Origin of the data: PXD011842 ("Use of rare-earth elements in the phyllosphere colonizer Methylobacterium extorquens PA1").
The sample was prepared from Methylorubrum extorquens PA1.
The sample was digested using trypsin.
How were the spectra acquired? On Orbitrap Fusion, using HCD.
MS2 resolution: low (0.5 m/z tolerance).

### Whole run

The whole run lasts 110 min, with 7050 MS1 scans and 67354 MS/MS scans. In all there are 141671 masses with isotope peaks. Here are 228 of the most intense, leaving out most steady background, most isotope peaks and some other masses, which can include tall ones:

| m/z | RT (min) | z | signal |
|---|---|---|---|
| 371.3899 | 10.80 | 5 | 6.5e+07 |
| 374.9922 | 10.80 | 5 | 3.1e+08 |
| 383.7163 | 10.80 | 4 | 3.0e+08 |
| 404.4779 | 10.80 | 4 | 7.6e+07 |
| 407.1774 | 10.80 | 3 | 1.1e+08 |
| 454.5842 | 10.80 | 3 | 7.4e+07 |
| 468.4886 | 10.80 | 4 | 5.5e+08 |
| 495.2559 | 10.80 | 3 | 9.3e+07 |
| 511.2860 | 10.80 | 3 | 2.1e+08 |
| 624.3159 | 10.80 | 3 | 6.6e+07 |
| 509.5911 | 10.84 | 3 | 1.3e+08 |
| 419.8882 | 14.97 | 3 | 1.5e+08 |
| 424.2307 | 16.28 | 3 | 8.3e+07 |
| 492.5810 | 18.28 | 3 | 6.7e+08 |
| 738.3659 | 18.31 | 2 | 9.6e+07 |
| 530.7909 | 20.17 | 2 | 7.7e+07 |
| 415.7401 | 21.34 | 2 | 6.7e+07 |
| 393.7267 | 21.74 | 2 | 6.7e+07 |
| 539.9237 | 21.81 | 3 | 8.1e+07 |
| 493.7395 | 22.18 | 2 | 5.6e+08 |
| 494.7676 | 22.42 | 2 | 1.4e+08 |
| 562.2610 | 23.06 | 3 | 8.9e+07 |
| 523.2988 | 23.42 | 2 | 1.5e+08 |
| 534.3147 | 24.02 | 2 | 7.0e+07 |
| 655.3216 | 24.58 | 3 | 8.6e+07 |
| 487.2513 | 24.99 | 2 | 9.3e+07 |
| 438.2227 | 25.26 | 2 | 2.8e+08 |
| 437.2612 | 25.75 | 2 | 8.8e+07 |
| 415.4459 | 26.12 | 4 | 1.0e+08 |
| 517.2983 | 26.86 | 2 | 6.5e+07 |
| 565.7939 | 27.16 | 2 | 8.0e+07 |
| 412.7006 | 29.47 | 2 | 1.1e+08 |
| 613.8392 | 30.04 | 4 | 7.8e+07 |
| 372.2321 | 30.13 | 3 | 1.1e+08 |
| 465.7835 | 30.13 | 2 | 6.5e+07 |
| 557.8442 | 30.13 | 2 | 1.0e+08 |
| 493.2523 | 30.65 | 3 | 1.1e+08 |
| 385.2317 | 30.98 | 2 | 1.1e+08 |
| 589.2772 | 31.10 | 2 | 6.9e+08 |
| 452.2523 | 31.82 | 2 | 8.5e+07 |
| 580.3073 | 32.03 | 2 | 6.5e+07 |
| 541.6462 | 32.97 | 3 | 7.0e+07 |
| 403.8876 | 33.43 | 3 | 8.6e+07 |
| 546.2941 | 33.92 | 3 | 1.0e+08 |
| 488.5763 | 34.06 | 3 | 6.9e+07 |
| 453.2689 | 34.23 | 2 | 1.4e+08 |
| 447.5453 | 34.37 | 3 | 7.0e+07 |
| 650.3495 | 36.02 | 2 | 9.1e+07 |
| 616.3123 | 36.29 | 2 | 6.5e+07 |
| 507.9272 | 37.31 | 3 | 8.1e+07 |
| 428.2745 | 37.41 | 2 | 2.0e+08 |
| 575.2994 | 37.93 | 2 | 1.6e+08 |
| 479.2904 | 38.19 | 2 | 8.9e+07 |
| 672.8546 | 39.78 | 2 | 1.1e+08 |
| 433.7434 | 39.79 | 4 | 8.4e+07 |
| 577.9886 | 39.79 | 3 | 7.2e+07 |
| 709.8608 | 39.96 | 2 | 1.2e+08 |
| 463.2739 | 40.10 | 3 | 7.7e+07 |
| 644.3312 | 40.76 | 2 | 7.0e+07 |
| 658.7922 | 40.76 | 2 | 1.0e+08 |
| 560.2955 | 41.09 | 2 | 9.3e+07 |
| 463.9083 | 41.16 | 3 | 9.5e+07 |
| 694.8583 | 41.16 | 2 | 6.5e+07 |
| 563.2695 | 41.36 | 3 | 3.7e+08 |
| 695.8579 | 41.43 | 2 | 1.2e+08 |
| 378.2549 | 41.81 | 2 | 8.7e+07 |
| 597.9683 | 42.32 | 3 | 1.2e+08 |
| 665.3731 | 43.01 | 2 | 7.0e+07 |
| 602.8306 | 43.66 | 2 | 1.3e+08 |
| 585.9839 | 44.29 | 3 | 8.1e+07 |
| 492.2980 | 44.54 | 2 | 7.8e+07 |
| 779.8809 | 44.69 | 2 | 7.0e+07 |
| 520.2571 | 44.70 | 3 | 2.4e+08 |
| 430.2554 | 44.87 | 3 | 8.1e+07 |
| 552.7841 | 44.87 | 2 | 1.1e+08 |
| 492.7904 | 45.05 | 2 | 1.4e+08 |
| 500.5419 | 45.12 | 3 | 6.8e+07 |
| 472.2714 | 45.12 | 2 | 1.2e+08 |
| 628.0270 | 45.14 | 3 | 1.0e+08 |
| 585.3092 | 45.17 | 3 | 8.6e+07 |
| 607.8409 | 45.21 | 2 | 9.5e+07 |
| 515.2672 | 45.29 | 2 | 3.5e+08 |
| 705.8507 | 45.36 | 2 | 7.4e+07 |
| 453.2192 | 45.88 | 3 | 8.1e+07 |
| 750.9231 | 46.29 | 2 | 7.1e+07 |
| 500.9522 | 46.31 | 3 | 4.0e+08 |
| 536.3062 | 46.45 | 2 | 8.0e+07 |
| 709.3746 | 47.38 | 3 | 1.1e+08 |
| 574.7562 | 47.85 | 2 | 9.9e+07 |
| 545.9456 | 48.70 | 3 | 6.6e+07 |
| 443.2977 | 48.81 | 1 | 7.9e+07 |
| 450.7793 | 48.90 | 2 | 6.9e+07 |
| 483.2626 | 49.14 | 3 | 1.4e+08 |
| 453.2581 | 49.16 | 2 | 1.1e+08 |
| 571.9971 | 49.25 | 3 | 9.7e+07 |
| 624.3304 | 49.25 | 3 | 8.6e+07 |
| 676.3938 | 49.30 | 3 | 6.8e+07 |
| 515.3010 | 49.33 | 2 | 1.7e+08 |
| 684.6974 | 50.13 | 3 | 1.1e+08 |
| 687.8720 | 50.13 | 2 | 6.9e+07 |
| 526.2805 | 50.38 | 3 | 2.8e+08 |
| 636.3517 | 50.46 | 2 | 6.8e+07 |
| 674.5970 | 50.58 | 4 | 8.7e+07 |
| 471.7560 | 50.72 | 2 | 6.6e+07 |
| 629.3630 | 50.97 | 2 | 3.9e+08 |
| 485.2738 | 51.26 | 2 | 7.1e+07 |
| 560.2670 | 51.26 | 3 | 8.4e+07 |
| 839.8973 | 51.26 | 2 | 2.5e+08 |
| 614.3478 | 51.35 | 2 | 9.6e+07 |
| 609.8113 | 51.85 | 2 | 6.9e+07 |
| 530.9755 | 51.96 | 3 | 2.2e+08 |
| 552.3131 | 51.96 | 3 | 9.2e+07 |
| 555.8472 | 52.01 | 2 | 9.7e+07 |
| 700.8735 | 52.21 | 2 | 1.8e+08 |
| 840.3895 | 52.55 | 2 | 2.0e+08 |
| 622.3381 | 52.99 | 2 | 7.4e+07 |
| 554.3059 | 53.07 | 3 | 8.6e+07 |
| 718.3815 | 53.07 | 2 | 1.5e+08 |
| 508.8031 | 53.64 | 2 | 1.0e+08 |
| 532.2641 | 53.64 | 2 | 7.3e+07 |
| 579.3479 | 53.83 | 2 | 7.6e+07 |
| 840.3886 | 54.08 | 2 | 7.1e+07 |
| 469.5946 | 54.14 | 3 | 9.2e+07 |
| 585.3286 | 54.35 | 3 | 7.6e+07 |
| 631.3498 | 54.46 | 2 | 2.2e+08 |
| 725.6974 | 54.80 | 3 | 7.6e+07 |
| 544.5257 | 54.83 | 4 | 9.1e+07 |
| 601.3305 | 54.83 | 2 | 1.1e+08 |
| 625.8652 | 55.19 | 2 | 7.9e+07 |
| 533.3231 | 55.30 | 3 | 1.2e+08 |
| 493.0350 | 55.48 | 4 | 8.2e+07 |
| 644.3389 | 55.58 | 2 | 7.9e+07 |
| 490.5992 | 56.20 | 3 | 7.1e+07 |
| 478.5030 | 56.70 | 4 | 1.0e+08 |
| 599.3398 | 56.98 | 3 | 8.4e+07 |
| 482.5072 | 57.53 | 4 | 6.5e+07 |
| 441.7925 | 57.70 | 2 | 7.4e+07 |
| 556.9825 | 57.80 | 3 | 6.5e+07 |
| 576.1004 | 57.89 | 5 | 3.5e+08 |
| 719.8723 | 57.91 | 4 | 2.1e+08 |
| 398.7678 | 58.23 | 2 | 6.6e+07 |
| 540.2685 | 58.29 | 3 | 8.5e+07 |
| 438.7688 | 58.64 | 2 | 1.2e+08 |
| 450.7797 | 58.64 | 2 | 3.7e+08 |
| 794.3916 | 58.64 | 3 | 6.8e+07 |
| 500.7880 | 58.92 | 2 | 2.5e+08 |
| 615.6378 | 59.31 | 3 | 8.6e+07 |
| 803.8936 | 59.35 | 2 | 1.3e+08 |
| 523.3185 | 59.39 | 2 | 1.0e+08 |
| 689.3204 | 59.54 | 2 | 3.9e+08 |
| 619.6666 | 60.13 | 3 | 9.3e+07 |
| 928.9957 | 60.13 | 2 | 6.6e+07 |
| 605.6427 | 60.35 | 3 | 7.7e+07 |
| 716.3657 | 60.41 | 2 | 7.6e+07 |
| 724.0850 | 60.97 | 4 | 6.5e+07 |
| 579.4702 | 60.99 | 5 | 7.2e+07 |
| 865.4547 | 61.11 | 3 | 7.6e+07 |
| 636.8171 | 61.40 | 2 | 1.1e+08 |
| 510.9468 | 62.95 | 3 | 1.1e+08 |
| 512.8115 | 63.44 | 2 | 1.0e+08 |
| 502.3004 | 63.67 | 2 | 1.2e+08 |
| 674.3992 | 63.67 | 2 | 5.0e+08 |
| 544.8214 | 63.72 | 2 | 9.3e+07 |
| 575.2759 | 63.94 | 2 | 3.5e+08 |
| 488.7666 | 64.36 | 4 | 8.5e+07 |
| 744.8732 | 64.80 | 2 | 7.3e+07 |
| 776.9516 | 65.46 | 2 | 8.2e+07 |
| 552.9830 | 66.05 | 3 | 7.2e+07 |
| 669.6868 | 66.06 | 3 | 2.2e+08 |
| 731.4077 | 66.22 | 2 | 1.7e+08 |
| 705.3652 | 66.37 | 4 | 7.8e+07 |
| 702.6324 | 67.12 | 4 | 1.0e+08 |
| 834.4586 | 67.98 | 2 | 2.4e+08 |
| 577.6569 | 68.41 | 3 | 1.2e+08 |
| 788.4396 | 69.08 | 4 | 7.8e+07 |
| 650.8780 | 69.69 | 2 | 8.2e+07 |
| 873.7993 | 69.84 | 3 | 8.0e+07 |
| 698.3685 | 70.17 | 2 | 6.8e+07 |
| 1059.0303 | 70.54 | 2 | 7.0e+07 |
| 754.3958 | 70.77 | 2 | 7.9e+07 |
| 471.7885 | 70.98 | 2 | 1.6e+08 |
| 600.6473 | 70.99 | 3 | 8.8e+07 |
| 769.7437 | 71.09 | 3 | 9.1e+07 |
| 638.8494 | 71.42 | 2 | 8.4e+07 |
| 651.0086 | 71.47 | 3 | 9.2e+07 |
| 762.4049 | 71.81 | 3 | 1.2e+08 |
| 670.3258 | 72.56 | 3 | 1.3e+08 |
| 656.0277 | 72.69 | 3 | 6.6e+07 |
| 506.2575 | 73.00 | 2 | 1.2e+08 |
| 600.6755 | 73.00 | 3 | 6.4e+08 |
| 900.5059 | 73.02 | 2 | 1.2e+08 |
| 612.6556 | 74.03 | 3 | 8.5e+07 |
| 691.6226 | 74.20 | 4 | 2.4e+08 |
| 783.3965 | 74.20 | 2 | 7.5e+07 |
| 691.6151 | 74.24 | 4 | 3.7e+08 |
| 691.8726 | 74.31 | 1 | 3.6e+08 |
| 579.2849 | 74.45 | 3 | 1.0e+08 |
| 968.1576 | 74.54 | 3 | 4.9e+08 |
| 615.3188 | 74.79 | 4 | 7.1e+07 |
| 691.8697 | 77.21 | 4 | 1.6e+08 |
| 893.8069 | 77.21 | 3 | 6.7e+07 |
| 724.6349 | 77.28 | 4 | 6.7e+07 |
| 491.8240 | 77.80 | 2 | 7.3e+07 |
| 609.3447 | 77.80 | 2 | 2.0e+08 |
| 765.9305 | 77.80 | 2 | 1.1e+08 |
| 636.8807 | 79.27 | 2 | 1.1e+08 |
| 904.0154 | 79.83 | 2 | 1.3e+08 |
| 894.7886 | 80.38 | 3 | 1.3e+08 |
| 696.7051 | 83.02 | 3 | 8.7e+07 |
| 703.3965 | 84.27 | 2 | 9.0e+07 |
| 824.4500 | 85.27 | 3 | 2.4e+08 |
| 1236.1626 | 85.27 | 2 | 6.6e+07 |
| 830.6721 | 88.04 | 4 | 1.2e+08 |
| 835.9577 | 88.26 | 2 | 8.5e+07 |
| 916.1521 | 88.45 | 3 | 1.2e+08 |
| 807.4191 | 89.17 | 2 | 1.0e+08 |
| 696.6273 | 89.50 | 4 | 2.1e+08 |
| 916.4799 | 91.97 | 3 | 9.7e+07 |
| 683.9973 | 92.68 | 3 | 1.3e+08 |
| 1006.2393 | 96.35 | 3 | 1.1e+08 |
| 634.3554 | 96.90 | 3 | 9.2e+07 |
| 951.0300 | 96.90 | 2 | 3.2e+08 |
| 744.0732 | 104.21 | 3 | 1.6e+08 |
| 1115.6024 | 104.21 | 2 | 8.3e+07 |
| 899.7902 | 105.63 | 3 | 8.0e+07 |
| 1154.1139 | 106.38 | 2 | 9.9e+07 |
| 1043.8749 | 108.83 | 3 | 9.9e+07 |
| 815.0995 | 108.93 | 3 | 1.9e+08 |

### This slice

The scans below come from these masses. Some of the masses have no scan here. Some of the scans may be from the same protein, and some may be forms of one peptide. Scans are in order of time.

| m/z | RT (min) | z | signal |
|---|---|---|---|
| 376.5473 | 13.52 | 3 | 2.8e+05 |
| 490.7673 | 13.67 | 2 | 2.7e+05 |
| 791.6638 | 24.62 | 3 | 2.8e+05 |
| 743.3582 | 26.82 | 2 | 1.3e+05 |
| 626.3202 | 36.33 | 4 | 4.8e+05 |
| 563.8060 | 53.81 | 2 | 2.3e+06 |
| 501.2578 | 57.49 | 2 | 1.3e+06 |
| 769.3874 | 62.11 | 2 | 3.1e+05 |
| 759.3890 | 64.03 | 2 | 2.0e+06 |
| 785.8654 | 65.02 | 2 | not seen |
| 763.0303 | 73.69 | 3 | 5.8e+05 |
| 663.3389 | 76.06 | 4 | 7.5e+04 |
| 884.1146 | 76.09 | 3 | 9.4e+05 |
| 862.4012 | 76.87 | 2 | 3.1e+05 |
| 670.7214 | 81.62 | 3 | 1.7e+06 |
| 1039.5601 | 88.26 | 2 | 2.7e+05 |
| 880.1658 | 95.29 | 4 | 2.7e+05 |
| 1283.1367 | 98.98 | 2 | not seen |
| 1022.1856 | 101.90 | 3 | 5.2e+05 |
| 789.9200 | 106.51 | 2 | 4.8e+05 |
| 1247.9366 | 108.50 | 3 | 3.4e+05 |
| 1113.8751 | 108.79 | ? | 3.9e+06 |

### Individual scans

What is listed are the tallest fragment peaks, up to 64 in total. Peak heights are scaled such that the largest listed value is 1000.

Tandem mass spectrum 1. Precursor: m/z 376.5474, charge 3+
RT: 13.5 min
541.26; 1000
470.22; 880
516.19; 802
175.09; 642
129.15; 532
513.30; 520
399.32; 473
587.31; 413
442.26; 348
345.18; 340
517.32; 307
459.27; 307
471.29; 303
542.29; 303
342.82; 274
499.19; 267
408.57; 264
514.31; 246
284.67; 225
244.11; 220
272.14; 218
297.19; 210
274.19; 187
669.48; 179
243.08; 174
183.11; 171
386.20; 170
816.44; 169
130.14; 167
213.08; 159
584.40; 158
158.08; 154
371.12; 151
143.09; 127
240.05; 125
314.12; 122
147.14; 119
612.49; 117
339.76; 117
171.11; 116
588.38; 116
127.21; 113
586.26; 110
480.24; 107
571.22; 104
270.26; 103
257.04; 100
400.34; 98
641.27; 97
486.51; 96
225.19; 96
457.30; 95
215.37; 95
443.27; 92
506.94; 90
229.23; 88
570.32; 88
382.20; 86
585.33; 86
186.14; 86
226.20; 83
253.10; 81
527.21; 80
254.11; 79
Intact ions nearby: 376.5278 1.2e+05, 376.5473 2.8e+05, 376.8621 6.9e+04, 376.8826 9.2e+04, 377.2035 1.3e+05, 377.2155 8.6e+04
Fragment ions:
b5 541.26
b4 470.22
y5 516.19
y1 175.09
a1 129.15
b3 399.32
y6 587.31
y4-17 or a4 442.26
y3 345.18
y5 isotope 517.32
y4 459.27
b4 isotope 471.29
b5 isotope 542.29
y2 274.19
y1-17 158.08
y6 isotope 588.38
b2 270.26
b3 isotope 400.34
y10(2+) 486.51
b3-17 382.20
Proposed peptide: RLEAAAGNAVR (high)

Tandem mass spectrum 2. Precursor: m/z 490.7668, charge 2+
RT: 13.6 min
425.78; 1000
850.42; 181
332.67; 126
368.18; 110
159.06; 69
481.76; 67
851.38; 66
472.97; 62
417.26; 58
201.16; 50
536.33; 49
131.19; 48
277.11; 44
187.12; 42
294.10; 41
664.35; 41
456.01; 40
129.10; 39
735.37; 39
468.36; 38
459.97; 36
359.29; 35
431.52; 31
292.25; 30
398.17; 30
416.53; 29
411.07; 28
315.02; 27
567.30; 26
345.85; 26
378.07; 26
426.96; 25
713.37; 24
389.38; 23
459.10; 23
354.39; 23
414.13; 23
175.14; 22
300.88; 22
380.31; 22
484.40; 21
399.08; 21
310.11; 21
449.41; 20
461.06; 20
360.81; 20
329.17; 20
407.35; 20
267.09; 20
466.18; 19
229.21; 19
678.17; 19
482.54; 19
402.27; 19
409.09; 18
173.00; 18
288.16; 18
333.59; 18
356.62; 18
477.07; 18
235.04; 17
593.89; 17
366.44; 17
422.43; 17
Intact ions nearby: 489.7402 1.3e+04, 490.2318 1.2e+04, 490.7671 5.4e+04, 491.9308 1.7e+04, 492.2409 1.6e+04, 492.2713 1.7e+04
Fragment ions: none made
Proposed peptide: no confident match

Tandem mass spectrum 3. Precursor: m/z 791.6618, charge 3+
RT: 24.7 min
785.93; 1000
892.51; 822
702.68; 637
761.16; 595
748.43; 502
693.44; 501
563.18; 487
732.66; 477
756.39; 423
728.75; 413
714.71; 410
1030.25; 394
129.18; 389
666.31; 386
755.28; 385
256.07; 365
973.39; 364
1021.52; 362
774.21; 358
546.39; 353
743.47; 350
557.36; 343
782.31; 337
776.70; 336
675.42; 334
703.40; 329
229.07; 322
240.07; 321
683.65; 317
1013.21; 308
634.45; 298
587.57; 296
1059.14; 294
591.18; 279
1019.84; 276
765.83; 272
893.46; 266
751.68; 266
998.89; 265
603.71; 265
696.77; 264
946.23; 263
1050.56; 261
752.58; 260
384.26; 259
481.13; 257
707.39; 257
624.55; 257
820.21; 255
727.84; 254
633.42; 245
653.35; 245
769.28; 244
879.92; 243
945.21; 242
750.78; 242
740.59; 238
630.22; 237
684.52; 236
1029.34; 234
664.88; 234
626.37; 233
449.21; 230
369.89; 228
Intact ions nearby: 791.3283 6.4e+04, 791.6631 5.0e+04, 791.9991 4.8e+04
Fragment ions: none made
Proposed peptide: no peptide assigned

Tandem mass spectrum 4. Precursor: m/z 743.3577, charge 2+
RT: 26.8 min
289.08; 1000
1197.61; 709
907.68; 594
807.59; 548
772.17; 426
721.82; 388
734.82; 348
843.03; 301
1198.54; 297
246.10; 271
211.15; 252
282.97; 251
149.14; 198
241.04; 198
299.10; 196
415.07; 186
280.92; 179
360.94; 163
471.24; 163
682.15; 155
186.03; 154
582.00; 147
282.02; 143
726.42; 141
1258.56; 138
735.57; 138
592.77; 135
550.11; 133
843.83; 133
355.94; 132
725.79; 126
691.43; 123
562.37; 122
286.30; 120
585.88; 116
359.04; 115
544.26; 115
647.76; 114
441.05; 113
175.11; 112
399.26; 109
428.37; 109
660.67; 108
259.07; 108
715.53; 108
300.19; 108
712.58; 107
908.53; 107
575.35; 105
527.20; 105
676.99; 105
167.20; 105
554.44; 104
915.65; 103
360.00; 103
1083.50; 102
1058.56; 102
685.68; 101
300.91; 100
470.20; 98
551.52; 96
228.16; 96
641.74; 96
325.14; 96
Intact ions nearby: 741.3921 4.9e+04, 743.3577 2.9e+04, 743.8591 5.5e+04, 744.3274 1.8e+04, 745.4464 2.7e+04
Fragment ions:
y2 289.08
b11 1197.61
b11 isotope 1198.54
b2-17 211.15
b3 299.10
y11 1258.56
y5 562.37
y5-18 544.26
y1 175.11
b4 428.37
y9 1058.56
b2 228.16
Proposed peptide: ARAEYGYIGTDNR (high)

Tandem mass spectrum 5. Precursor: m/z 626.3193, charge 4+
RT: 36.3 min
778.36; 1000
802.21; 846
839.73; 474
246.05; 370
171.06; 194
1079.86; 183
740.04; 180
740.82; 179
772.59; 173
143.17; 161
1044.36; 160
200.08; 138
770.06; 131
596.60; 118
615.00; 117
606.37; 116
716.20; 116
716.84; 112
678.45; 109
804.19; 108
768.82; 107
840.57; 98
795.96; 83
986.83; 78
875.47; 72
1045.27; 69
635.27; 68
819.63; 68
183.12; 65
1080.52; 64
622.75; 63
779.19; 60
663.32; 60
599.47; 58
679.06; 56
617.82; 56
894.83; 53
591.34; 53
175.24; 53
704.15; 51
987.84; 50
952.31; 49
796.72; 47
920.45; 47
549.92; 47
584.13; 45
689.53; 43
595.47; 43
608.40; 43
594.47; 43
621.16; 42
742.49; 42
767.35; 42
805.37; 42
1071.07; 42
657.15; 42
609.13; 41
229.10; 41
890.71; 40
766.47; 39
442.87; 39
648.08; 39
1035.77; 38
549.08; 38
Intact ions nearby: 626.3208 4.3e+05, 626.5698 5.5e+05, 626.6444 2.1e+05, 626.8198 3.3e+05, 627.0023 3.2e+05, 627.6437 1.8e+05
Fragment ions:
y23(3+) 778.36
y16(2+) 802.21
y2 246.05
b2 171.06
y22(3+) 740.04
a2 143.17
y6 606.37
y21(3+) 716.20
y20(3+) 678.45
b16(2+) 819.63
y7 663.32
y1 175.24
b18(2+) 920.45
y2-17 229.10
y5 549.08
Proposed peptide: VADAIEAETGRRPALSTTGGTSDAR (high)

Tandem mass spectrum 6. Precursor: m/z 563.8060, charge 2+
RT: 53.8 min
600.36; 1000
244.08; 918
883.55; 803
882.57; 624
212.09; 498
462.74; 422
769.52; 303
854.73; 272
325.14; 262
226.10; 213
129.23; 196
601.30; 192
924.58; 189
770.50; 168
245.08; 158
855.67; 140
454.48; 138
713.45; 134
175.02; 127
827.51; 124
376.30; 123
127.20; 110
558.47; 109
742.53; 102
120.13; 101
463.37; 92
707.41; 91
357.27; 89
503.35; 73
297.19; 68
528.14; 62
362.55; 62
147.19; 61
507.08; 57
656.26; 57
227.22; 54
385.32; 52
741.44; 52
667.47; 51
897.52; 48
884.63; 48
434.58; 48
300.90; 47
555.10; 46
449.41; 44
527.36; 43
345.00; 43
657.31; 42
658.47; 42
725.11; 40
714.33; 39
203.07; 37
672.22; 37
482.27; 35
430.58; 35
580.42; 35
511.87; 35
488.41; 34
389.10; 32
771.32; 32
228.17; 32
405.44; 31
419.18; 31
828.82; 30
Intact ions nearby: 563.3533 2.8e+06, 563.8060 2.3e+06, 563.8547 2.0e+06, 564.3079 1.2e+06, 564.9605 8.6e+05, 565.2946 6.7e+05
Fragment ions:
y6 600.36
y9(2+) 462.74
y6 isotope 601.30
y9 924.58
y7 713.45
a2 or y1 175.02
y8 827.51
y7(2+) 357.27
y5 503.35
b5 527.36
y7 isotope 714.33
b2 203.07
Proposed peptide: AMPNLPASIGR (high)

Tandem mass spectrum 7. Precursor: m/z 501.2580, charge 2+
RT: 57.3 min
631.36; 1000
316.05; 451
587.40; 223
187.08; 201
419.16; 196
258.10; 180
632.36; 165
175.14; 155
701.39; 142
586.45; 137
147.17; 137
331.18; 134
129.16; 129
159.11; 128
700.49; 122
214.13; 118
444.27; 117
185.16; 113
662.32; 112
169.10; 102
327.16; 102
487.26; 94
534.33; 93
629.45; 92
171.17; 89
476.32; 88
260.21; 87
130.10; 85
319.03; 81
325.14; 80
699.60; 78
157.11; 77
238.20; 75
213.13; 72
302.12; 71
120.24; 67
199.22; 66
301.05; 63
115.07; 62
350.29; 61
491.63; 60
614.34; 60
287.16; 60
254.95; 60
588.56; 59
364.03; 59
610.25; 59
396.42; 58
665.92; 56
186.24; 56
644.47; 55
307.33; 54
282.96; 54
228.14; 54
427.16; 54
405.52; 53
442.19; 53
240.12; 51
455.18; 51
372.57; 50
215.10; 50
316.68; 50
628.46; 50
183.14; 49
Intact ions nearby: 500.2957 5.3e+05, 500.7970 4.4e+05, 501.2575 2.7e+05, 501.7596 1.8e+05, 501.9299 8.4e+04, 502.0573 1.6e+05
Fragment ions:
y5 631.36
y5(2+) 316.05
b2 187.08
y3 419.16
b3 258.10
y5 isotope 632.36
y1 175.14
a2 159.11
b2-18 169.10
y4 534.33
y1-18 157.11
y5-17 614.34
b3-18 240.12
Proposed peptide: EGALPDLMR (high)

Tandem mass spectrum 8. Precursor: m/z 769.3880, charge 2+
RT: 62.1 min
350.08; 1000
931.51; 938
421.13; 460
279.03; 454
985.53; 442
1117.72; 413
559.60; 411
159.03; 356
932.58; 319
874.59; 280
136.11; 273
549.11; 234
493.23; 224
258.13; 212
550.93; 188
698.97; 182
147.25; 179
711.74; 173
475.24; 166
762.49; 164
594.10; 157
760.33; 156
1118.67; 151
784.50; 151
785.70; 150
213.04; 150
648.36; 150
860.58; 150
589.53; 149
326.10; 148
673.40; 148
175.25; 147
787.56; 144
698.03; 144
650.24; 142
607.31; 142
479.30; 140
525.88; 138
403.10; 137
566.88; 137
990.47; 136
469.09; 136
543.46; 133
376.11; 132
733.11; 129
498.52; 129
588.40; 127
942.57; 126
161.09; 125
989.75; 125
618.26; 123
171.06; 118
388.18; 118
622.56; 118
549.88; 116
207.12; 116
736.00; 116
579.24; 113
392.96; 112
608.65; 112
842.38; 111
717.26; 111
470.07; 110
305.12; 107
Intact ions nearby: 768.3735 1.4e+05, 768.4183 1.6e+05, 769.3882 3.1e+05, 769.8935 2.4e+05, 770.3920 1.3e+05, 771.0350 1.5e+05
Fragment ions:
b3 350.08
y10 931.51
b4 421.13
b2 279.03
y11 1117.72
y11(2+) 559.60
imm(W) 159.03
y10 isotope 932.58
y9 874.59
y5 475.24
parent-18(2+) 760.33
y11 isotope 1118.67
y8 787.56
b5 607.31
b4-18 403.10
y6 588.40
y4 388.18
a5 579.24
Proposed peptide: YDAAWGSAQLSAAVK (high)

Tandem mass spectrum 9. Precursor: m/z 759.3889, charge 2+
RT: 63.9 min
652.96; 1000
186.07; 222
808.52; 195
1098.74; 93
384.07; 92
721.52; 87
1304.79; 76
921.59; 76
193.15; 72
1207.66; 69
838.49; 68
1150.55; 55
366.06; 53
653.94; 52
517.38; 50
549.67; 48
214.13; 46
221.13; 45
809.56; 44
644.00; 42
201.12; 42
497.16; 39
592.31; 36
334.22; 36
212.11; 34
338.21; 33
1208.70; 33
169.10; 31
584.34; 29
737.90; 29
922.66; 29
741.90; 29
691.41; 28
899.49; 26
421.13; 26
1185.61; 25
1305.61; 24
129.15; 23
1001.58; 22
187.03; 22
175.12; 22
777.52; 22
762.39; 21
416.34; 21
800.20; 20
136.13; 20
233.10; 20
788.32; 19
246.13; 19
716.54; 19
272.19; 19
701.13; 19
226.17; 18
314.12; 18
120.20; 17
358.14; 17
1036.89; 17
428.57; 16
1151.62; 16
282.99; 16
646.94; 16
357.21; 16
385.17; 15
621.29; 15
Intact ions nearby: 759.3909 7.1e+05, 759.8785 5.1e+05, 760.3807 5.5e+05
Fragment ions:
y14(2+) 652.96
a2 186.07
y8 808.52
y7 721.52
y14 1304.79
y9 921.59
y13 1207.66
y12 1150.55
y5 517.38
b2 214.13
y8 isotope 809.56
y13 isotope 1208.70
y9 isotope 922.66
y14 isotope 1305.61
b11 1001.58
y1 175.12
y4 416.34
y12 isotope 1151.62
Proposed peptide: NVPGGGDISGFTGLAR (high)

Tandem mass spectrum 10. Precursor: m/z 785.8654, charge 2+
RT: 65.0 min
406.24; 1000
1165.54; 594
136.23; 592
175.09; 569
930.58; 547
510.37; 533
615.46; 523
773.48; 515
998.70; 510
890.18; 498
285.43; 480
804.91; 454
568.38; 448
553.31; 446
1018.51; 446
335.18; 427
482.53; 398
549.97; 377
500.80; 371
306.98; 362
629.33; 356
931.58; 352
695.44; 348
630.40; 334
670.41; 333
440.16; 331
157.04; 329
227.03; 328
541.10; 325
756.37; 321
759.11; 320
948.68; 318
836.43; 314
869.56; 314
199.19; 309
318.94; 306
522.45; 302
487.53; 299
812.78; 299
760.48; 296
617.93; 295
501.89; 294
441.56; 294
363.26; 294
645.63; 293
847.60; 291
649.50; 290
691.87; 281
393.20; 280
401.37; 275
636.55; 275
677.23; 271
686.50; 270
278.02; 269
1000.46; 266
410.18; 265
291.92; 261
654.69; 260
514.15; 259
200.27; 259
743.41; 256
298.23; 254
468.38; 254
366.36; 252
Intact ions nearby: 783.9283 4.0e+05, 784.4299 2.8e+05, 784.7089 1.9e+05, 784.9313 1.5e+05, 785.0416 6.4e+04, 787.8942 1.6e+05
Fragment ions:
b4 406.24
y11 1165.54
imm(Y) 136.23
y1 175.09
y7 773.48
b5 553.31
y10 1018.51
b3 335.18
y10-18 1000.46
Proposed peptide: [Carbamyl]-GAYAFSGTGQDQLGR (low)

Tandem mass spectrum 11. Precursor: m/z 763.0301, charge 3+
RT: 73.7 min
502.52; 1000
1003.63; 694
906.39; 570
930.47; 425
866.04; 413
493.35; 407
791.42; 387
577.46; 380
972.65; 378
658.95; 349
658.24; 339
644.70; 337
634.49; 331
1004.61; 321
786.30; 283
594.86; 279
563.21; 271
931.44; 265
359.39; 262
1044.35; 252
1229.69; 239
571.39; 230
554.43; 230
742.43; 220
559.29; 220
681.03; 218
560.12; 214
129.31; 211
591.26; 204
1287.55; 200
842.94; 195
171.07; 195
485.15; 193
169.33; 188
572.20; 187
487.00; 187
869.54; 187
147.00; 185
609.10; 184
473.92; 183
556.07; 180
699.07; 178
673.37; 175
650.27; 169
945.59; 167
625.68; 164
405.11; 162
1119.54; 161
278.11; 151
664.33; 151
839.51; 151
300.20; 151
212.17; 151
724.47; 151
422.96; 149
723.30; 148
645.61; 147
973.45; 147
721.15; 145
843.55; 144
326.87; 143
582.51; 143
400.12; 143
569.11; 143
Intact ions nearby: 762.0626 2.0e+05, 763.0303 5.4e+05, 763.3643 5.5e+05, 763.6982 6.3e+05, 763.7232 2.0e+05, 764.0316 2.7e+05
Fragment ions:
y9(2+) 502.52
y9 1003.63
y8 906.39
y7 791.42
y5 577.46
b8 972.65
y12(2+) 658.24
y9 isotope 1004.61
b6 786.30
y10(2+) or y5-18 559.29
b8(2+) 487.00
y1 147.00
b5 673.37
y13(2+) 723.30
b8 isotope 973.45
b7 843.55
b3 400.12
Proposed peptide: FDHC[Carbamidomethyl]LLGEPTNPDTLGEMIK (high)

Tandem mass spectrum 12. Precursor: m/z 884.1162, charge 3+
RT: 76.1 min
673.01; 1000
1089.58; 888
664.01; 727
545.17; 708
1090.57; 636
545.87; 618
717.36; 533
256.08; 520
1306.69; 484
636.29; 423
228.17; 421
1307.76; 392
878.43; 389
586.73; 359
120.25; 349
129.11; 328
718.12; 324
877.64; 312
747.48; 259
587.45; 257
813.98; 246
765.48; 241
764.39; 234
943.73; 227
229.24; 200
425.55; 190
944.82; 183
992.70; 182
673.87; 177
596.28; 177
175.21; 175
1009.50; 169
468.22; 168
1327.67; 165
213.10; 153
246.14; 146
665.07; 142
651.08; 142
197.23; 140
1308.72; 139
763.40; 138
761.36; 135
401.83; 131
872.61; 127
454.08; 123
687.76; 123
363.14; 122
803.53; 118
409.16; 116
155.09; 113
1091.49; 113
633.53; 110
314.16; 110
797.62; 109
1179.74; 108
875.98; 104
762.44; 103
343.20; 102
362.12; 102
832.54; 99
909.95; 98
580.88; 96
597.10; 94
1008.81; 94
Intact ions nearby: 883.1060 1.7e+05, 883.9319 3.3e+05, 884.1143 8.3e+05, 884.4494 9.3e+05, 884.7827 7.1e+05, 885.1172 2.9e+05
Fragment ions:
y12(2+) 673.01
y9 1089.58
y12-18(2+) 664.01
b12 1306.69
y5 636.29
y2-18 228.17
b12 isotope 1307.76
imm(F) 120.25
b2 129.11
y7 877.64
b7 747.48
y6 764.39
y1 175.21
y12-17 1327.67
y2 246.14
b4 363.14
y3 409.16
Proposed peptide: AGFSVERPVFSEPGTPDIQNLYAR (high)

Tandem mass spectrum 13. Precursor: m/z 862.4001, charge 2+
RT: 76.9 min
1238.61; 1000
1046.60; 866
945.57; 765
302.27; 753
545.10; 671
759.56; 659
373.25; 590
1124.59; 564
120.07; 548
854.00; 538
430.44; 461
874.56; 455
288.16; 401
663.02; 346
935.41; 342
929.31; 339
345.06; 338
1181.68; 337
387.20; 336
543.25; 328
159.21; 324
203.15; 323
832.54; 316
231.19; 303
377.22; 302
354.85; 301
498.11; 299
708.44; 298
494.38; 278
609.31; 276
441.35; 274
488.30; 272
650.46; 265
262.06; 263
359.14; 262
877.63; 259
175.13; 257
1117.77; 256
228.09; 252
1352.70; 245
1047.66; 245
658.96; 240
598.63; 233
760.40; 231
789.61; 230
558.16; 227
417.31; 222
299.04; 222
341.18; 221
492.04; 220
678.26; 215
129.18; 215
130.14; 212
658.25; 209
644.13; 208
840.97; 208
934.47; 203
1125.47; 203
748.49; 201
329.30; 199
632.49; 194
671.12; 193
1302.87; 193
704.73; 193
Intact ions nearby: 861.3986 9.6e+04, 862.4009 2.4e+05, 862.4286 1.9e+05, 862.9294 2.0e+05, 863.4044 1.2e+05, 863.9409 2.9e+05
Fragment ions:
y10 1046.60
y9 945.57
y7 759.56
y8 874.56
y2 288.16
imm(W) 159.21
b3 377.22
y4 488.30
b2 262.06
b3-18 359.14
y1 175.13
y10 isotope 1047.66
y7 isotope 760.40
y3 417.31
b5 678.26
Proposed peptide: FNDDWTADTLGAEIR (high)

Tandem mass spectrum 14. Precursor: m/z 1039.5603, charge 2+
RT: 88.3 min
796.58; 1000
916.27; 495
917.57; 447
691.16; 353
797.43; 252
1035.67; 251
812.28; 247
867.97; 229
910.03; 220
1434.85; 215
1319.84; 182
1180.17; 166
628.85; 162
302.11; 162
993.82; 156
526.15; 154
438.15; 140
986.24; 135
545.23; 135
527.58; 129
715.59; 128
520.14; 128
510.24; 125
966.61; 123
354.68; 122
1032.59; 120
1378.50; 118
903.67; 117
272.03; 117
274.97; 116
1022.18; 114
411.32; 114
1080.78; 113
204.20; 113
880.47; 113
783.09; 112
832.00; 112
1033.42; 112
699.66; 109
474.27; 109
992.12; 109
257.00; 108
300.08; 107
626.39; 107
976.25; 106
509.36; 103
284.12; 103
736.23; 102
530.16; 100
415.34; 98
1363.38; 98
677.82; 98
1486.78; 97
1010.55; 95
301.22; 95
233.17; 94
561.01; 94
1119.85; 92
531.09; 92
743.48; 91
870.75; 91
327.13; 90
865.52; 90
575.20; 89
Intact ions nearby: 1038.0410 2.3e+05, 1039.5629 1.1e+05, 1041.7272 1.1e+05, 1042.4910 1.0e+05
Fragment ions:
y8 796.58
y8 isotope 797.43
y18(2+) 910.03
y14 1434.85
y13 1319.84
b6 or y5 545.23
y7 699.66
b5 474.27
b7-18 626.39
Proposed peptide: TASLTAVDPEALLPPGDAALR (fairly high)

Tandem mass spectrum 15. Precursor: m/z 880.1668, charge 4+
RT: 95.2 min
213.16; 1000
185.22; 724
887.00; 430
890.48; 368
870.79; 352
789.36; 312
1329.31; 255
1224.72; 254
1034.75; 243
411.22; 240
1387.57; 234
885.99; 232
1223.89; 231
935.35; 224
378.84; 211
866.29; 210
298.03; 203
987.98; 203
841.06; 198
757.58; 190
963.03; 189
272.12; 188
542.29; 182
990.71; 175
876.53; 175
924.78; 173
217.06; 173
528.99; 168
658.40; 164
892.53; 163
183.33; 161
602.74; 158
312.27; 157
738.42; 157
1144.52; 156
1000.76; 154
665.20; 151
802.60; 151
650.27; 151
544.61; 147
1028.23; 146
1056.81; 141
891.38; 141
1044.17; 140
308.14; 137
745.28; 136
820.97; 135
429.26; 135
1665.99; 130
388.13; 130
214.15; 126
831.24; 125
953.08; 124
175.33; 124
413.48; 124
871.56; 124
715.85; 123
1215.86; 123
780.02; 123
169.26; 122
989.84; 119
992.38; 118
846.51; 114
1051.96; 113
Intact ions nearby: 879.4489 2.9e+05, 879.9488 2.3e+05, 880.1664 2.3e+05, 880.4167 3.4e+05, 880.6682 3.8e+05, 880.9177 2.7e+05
Fragment ions: none made
Proposed peptide: unknown

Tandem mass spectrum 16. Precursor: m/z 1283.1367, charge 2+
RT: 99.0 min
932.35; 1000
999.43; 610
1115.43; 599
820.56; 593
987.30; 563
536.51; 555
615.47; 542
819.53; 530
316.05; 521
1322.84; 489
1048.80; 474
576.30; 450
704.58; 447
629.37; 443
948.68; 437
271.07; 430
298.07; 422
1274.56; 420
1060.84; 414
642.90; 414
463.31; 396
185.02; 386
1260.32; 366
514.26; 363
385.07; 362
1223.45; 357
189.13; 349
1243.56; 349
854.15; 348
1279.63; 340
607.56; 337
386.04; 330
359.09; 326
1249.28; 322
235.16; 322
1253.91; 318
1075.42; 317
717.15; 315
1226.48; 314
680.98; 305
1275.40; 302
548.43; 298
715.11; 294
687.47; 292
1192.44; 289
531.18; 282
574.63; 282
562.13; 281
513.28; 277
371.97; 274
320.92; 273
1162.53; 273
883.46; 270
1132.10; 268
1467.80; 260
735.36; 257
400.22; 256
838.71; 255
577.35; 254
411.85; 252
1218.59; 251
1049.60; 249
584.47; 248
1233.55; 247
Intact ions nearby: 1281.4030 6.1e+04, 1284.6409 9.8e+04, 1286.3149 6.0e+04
Fragment ions:
y4 536.51
y7 819.53
y9 1048.80
b5 576.30
b6 704.58
parent-18(2+) 1274.56
b4 463.31
y5 607.56
b2 235.16
a5 548.43
b6-17 687.47
Proposed peptide: FSLDLQPSNSPAFLTQPDAFVDR (fairly high)

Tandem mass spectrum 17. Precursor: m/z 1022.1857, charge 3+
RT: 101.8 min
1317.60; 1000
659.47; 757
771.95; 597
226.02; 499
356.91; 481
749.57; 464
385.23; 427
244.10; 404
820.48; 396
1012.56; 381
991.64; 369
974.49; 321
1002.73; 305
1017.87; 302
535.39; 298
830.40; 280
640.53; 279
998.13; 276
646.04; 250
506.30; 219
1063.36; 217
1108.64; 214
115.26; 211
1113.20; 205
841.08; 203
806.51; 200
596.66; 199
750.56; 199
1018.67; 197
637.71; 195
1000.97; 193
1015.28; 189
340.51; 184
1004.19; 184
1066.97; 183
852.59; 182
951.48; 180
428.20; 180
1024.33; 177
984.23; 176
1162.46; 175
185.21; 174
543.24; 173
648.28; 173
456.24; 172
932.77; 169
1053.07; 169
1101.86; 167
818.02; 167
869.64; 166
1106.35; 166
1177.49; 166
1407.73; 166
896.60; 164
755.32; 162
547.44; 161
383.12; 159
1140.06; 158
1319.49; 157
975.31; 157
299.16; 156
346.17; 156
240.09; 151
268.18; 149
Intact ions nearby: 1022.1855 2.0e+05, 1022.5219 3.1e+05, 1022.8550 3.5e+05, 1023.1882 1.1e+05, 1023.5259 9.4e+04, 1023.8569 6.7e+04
Fragment ions:
y12 1317.60
y12(2+) 659.47
y14(2+) 771.95
b2-18 226.02
y6 749.57
b2 244.10
y7 820.48
b11-18 991.64
y4 535.39
b12 1108.64
y6 isotope 750.56
b22(2+) 1066.97
b4 428.20
y5 648.28
b15 1407.73
y26(2+) 1319.49
y4(2+) 268.18
Proposed peptide: GWLAGGLDPAAVTVVDPQPSAEIATLC[Carbamidomethyl]AER (fairly high)

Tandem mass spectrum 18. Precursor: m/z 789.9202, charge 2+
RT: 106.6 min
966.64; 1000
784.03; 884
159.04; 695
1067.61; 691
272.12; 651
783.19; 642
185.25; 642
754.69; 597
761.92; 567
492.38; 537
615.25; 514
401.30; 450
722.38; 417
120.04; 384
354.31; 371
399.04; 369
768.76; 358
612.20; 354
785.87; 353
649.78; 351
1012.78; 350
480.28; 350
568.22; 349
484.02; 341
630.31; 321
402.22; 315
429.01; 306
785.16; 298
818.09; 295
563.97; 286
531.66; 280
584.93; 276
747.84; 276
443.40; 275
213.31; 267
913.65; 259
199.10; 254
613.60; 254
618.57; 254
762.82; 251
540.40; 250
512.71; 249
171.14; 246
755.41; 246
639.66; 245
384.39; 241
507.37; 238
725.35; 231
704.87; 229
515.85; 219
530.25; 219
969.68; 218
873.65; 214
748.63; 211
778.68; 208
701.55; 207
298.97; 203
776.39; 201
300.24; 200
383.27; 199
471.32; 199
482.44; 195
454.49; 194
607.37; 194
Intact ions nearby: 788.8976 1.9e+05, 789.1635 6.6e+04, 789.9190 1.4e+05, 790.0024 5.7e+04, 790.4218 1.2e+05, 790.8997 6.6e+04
Fragment ions:
y8 966.64
imm(W) 159.04
y9 1067.61
a2 185.25
y6 754.69
y4 492.38
imm(F) 120.04
y8(2+) 484.02
b2 213.31
b5 613.60
y5 607.37
Proposed peptide: IVWLTPDFDGLFR (high)

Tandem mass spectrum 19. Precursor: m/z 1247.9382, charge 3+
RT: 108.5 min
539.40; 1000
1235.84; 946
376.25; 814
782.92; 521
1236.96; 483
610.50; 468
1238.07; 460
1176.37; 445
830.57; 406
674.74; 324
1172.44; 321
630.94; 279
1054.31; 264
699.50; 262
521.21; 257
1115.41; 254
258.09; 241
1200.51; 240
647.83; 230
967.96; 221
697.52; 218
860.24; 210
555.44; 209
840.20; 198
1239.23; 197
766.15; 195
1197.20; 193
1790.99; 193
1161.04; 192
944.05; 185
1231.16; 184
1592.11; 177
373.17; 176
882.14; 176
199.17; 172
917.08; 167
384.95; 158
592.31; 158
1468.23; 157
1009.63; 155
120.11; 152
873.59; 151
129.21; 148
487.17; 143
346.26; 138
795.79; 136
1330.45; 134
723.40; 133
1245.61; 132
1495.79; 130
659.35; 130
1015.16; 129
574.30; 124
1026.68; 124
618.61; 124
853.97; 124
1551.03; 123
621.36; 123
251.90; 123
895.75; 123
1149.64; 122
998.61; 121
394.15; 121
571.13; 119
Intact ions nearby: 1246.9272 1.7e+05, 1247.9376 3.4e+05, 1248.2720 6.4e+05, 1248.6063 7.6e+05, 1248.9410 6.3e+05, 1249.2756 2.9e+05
Fragment ions:
y4 539.40
y11 1235.84
y3 376.25
b13(2+) 782.92
y11 isotope 1236.96
y5 610.50
b17(2+) or y19-18(2+) 967.96
b15 1790.99
imm(F) 120.11
y1-18 129.21
y6 723.40
y11(2+) 618.61
y14 1551.03
Proposed peptide: ASSFFDFYAHDFEIIGSSLGSDLPSTNLLAYTQK (fairly high)

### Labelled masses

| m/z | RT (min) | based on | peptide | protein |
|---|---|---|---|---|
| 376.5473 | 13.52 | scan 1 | RLEAAAGNAVR | dapE |
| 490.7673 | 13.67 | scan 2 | unassigned | - |
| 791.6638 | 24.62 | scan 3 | unassigned | - |
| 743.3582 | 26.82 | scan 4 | ARAEYGYIGTDNR | Porin (A0A1P8QSD2) |
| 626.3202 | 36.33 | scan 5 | VADAIEAETGRRPALSTTGGTSDAR | dapE |
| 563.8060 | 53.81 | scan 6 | AMPNLPASIGR | proC |
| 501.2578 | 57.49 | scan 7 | EGALPDLMR | proC |
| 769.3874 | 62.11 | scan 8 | YDAAWGSAQLSAAVK | Porin (A0A1P8QSD2) |
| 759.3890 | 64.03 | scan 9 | NVPGGGDISGFTGLAR | Porin (A0A1P8QSD2) |
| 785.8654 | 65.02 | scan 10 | [Carbamyl]-GAYAFSGTGQDQLGR (only a guess) | Porin (A0A1P8QSD2), if the peptide is right |
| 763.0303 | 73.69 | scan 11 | FDHC[Carbamidomethyl]LLGEPTNPDTLGEMIK | dapE |
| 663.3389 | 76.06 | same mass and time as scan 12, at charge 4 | AGFSVERPVFSEPGTPDIQNLYAR | dapE |
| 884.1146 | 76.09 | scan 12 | AGFSVERPVFSEPGTPDIQNLYAR | dapE |
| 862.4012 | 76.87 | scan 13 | FNDDWTADTLGAEIR | dapE |
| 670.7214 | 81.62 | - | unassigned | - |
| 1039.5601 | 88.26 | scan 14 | TASLTAVDPEALLPPGDAALR | xerC |
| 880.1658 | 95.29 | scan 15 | unassigned | - |
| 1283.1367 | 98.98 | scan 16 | FSLDLQPSNSPAFLTQPDAFVDR | dapE |
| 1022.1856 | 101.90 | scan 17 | GWLAGGLDPAAVTVVDPQPSAEIATLC[Carbamidomethyl]AER | proC |
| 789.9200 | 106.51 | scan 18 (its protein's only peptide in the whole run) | IVWLTPDFDGLFR | recF (rests on one peptide) |
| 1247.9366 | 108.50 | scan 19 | ASSFFDFYAHDFEIIGSSLGSDLPSTNLLAYTQK | Porin (A0A1P8QSD2) |
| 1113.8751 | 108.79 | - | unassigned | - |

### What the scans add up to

- Scans 1, 5, 11, 12, 13 and 16: 6 peptides of Succinyl-diaminopimelate desuccinylase (dapE, A9W376, Methylorubrum extorquens). These scans cover residues 37-60, 163-182, 266-280 and 282-340 of its 385 residues.
- Scans 4, 8, 9 and 19: 4 peptides of Porin (KEC54_17605, A0A1P8QSD2, Methylorubrum extorquens). These scans cover residues 63-91, 166-199 and 281-295 of its 553 residues. Scan 10 may belong here too.
- Scans 6, 7 and 17: 3 peptides of Pyrroline-5-carboxylate reductase (proC, B7KZT2, Methylorubrum extorquens). These scans cover residues 30-59, 125-135 and 254-262 of its 277 residues.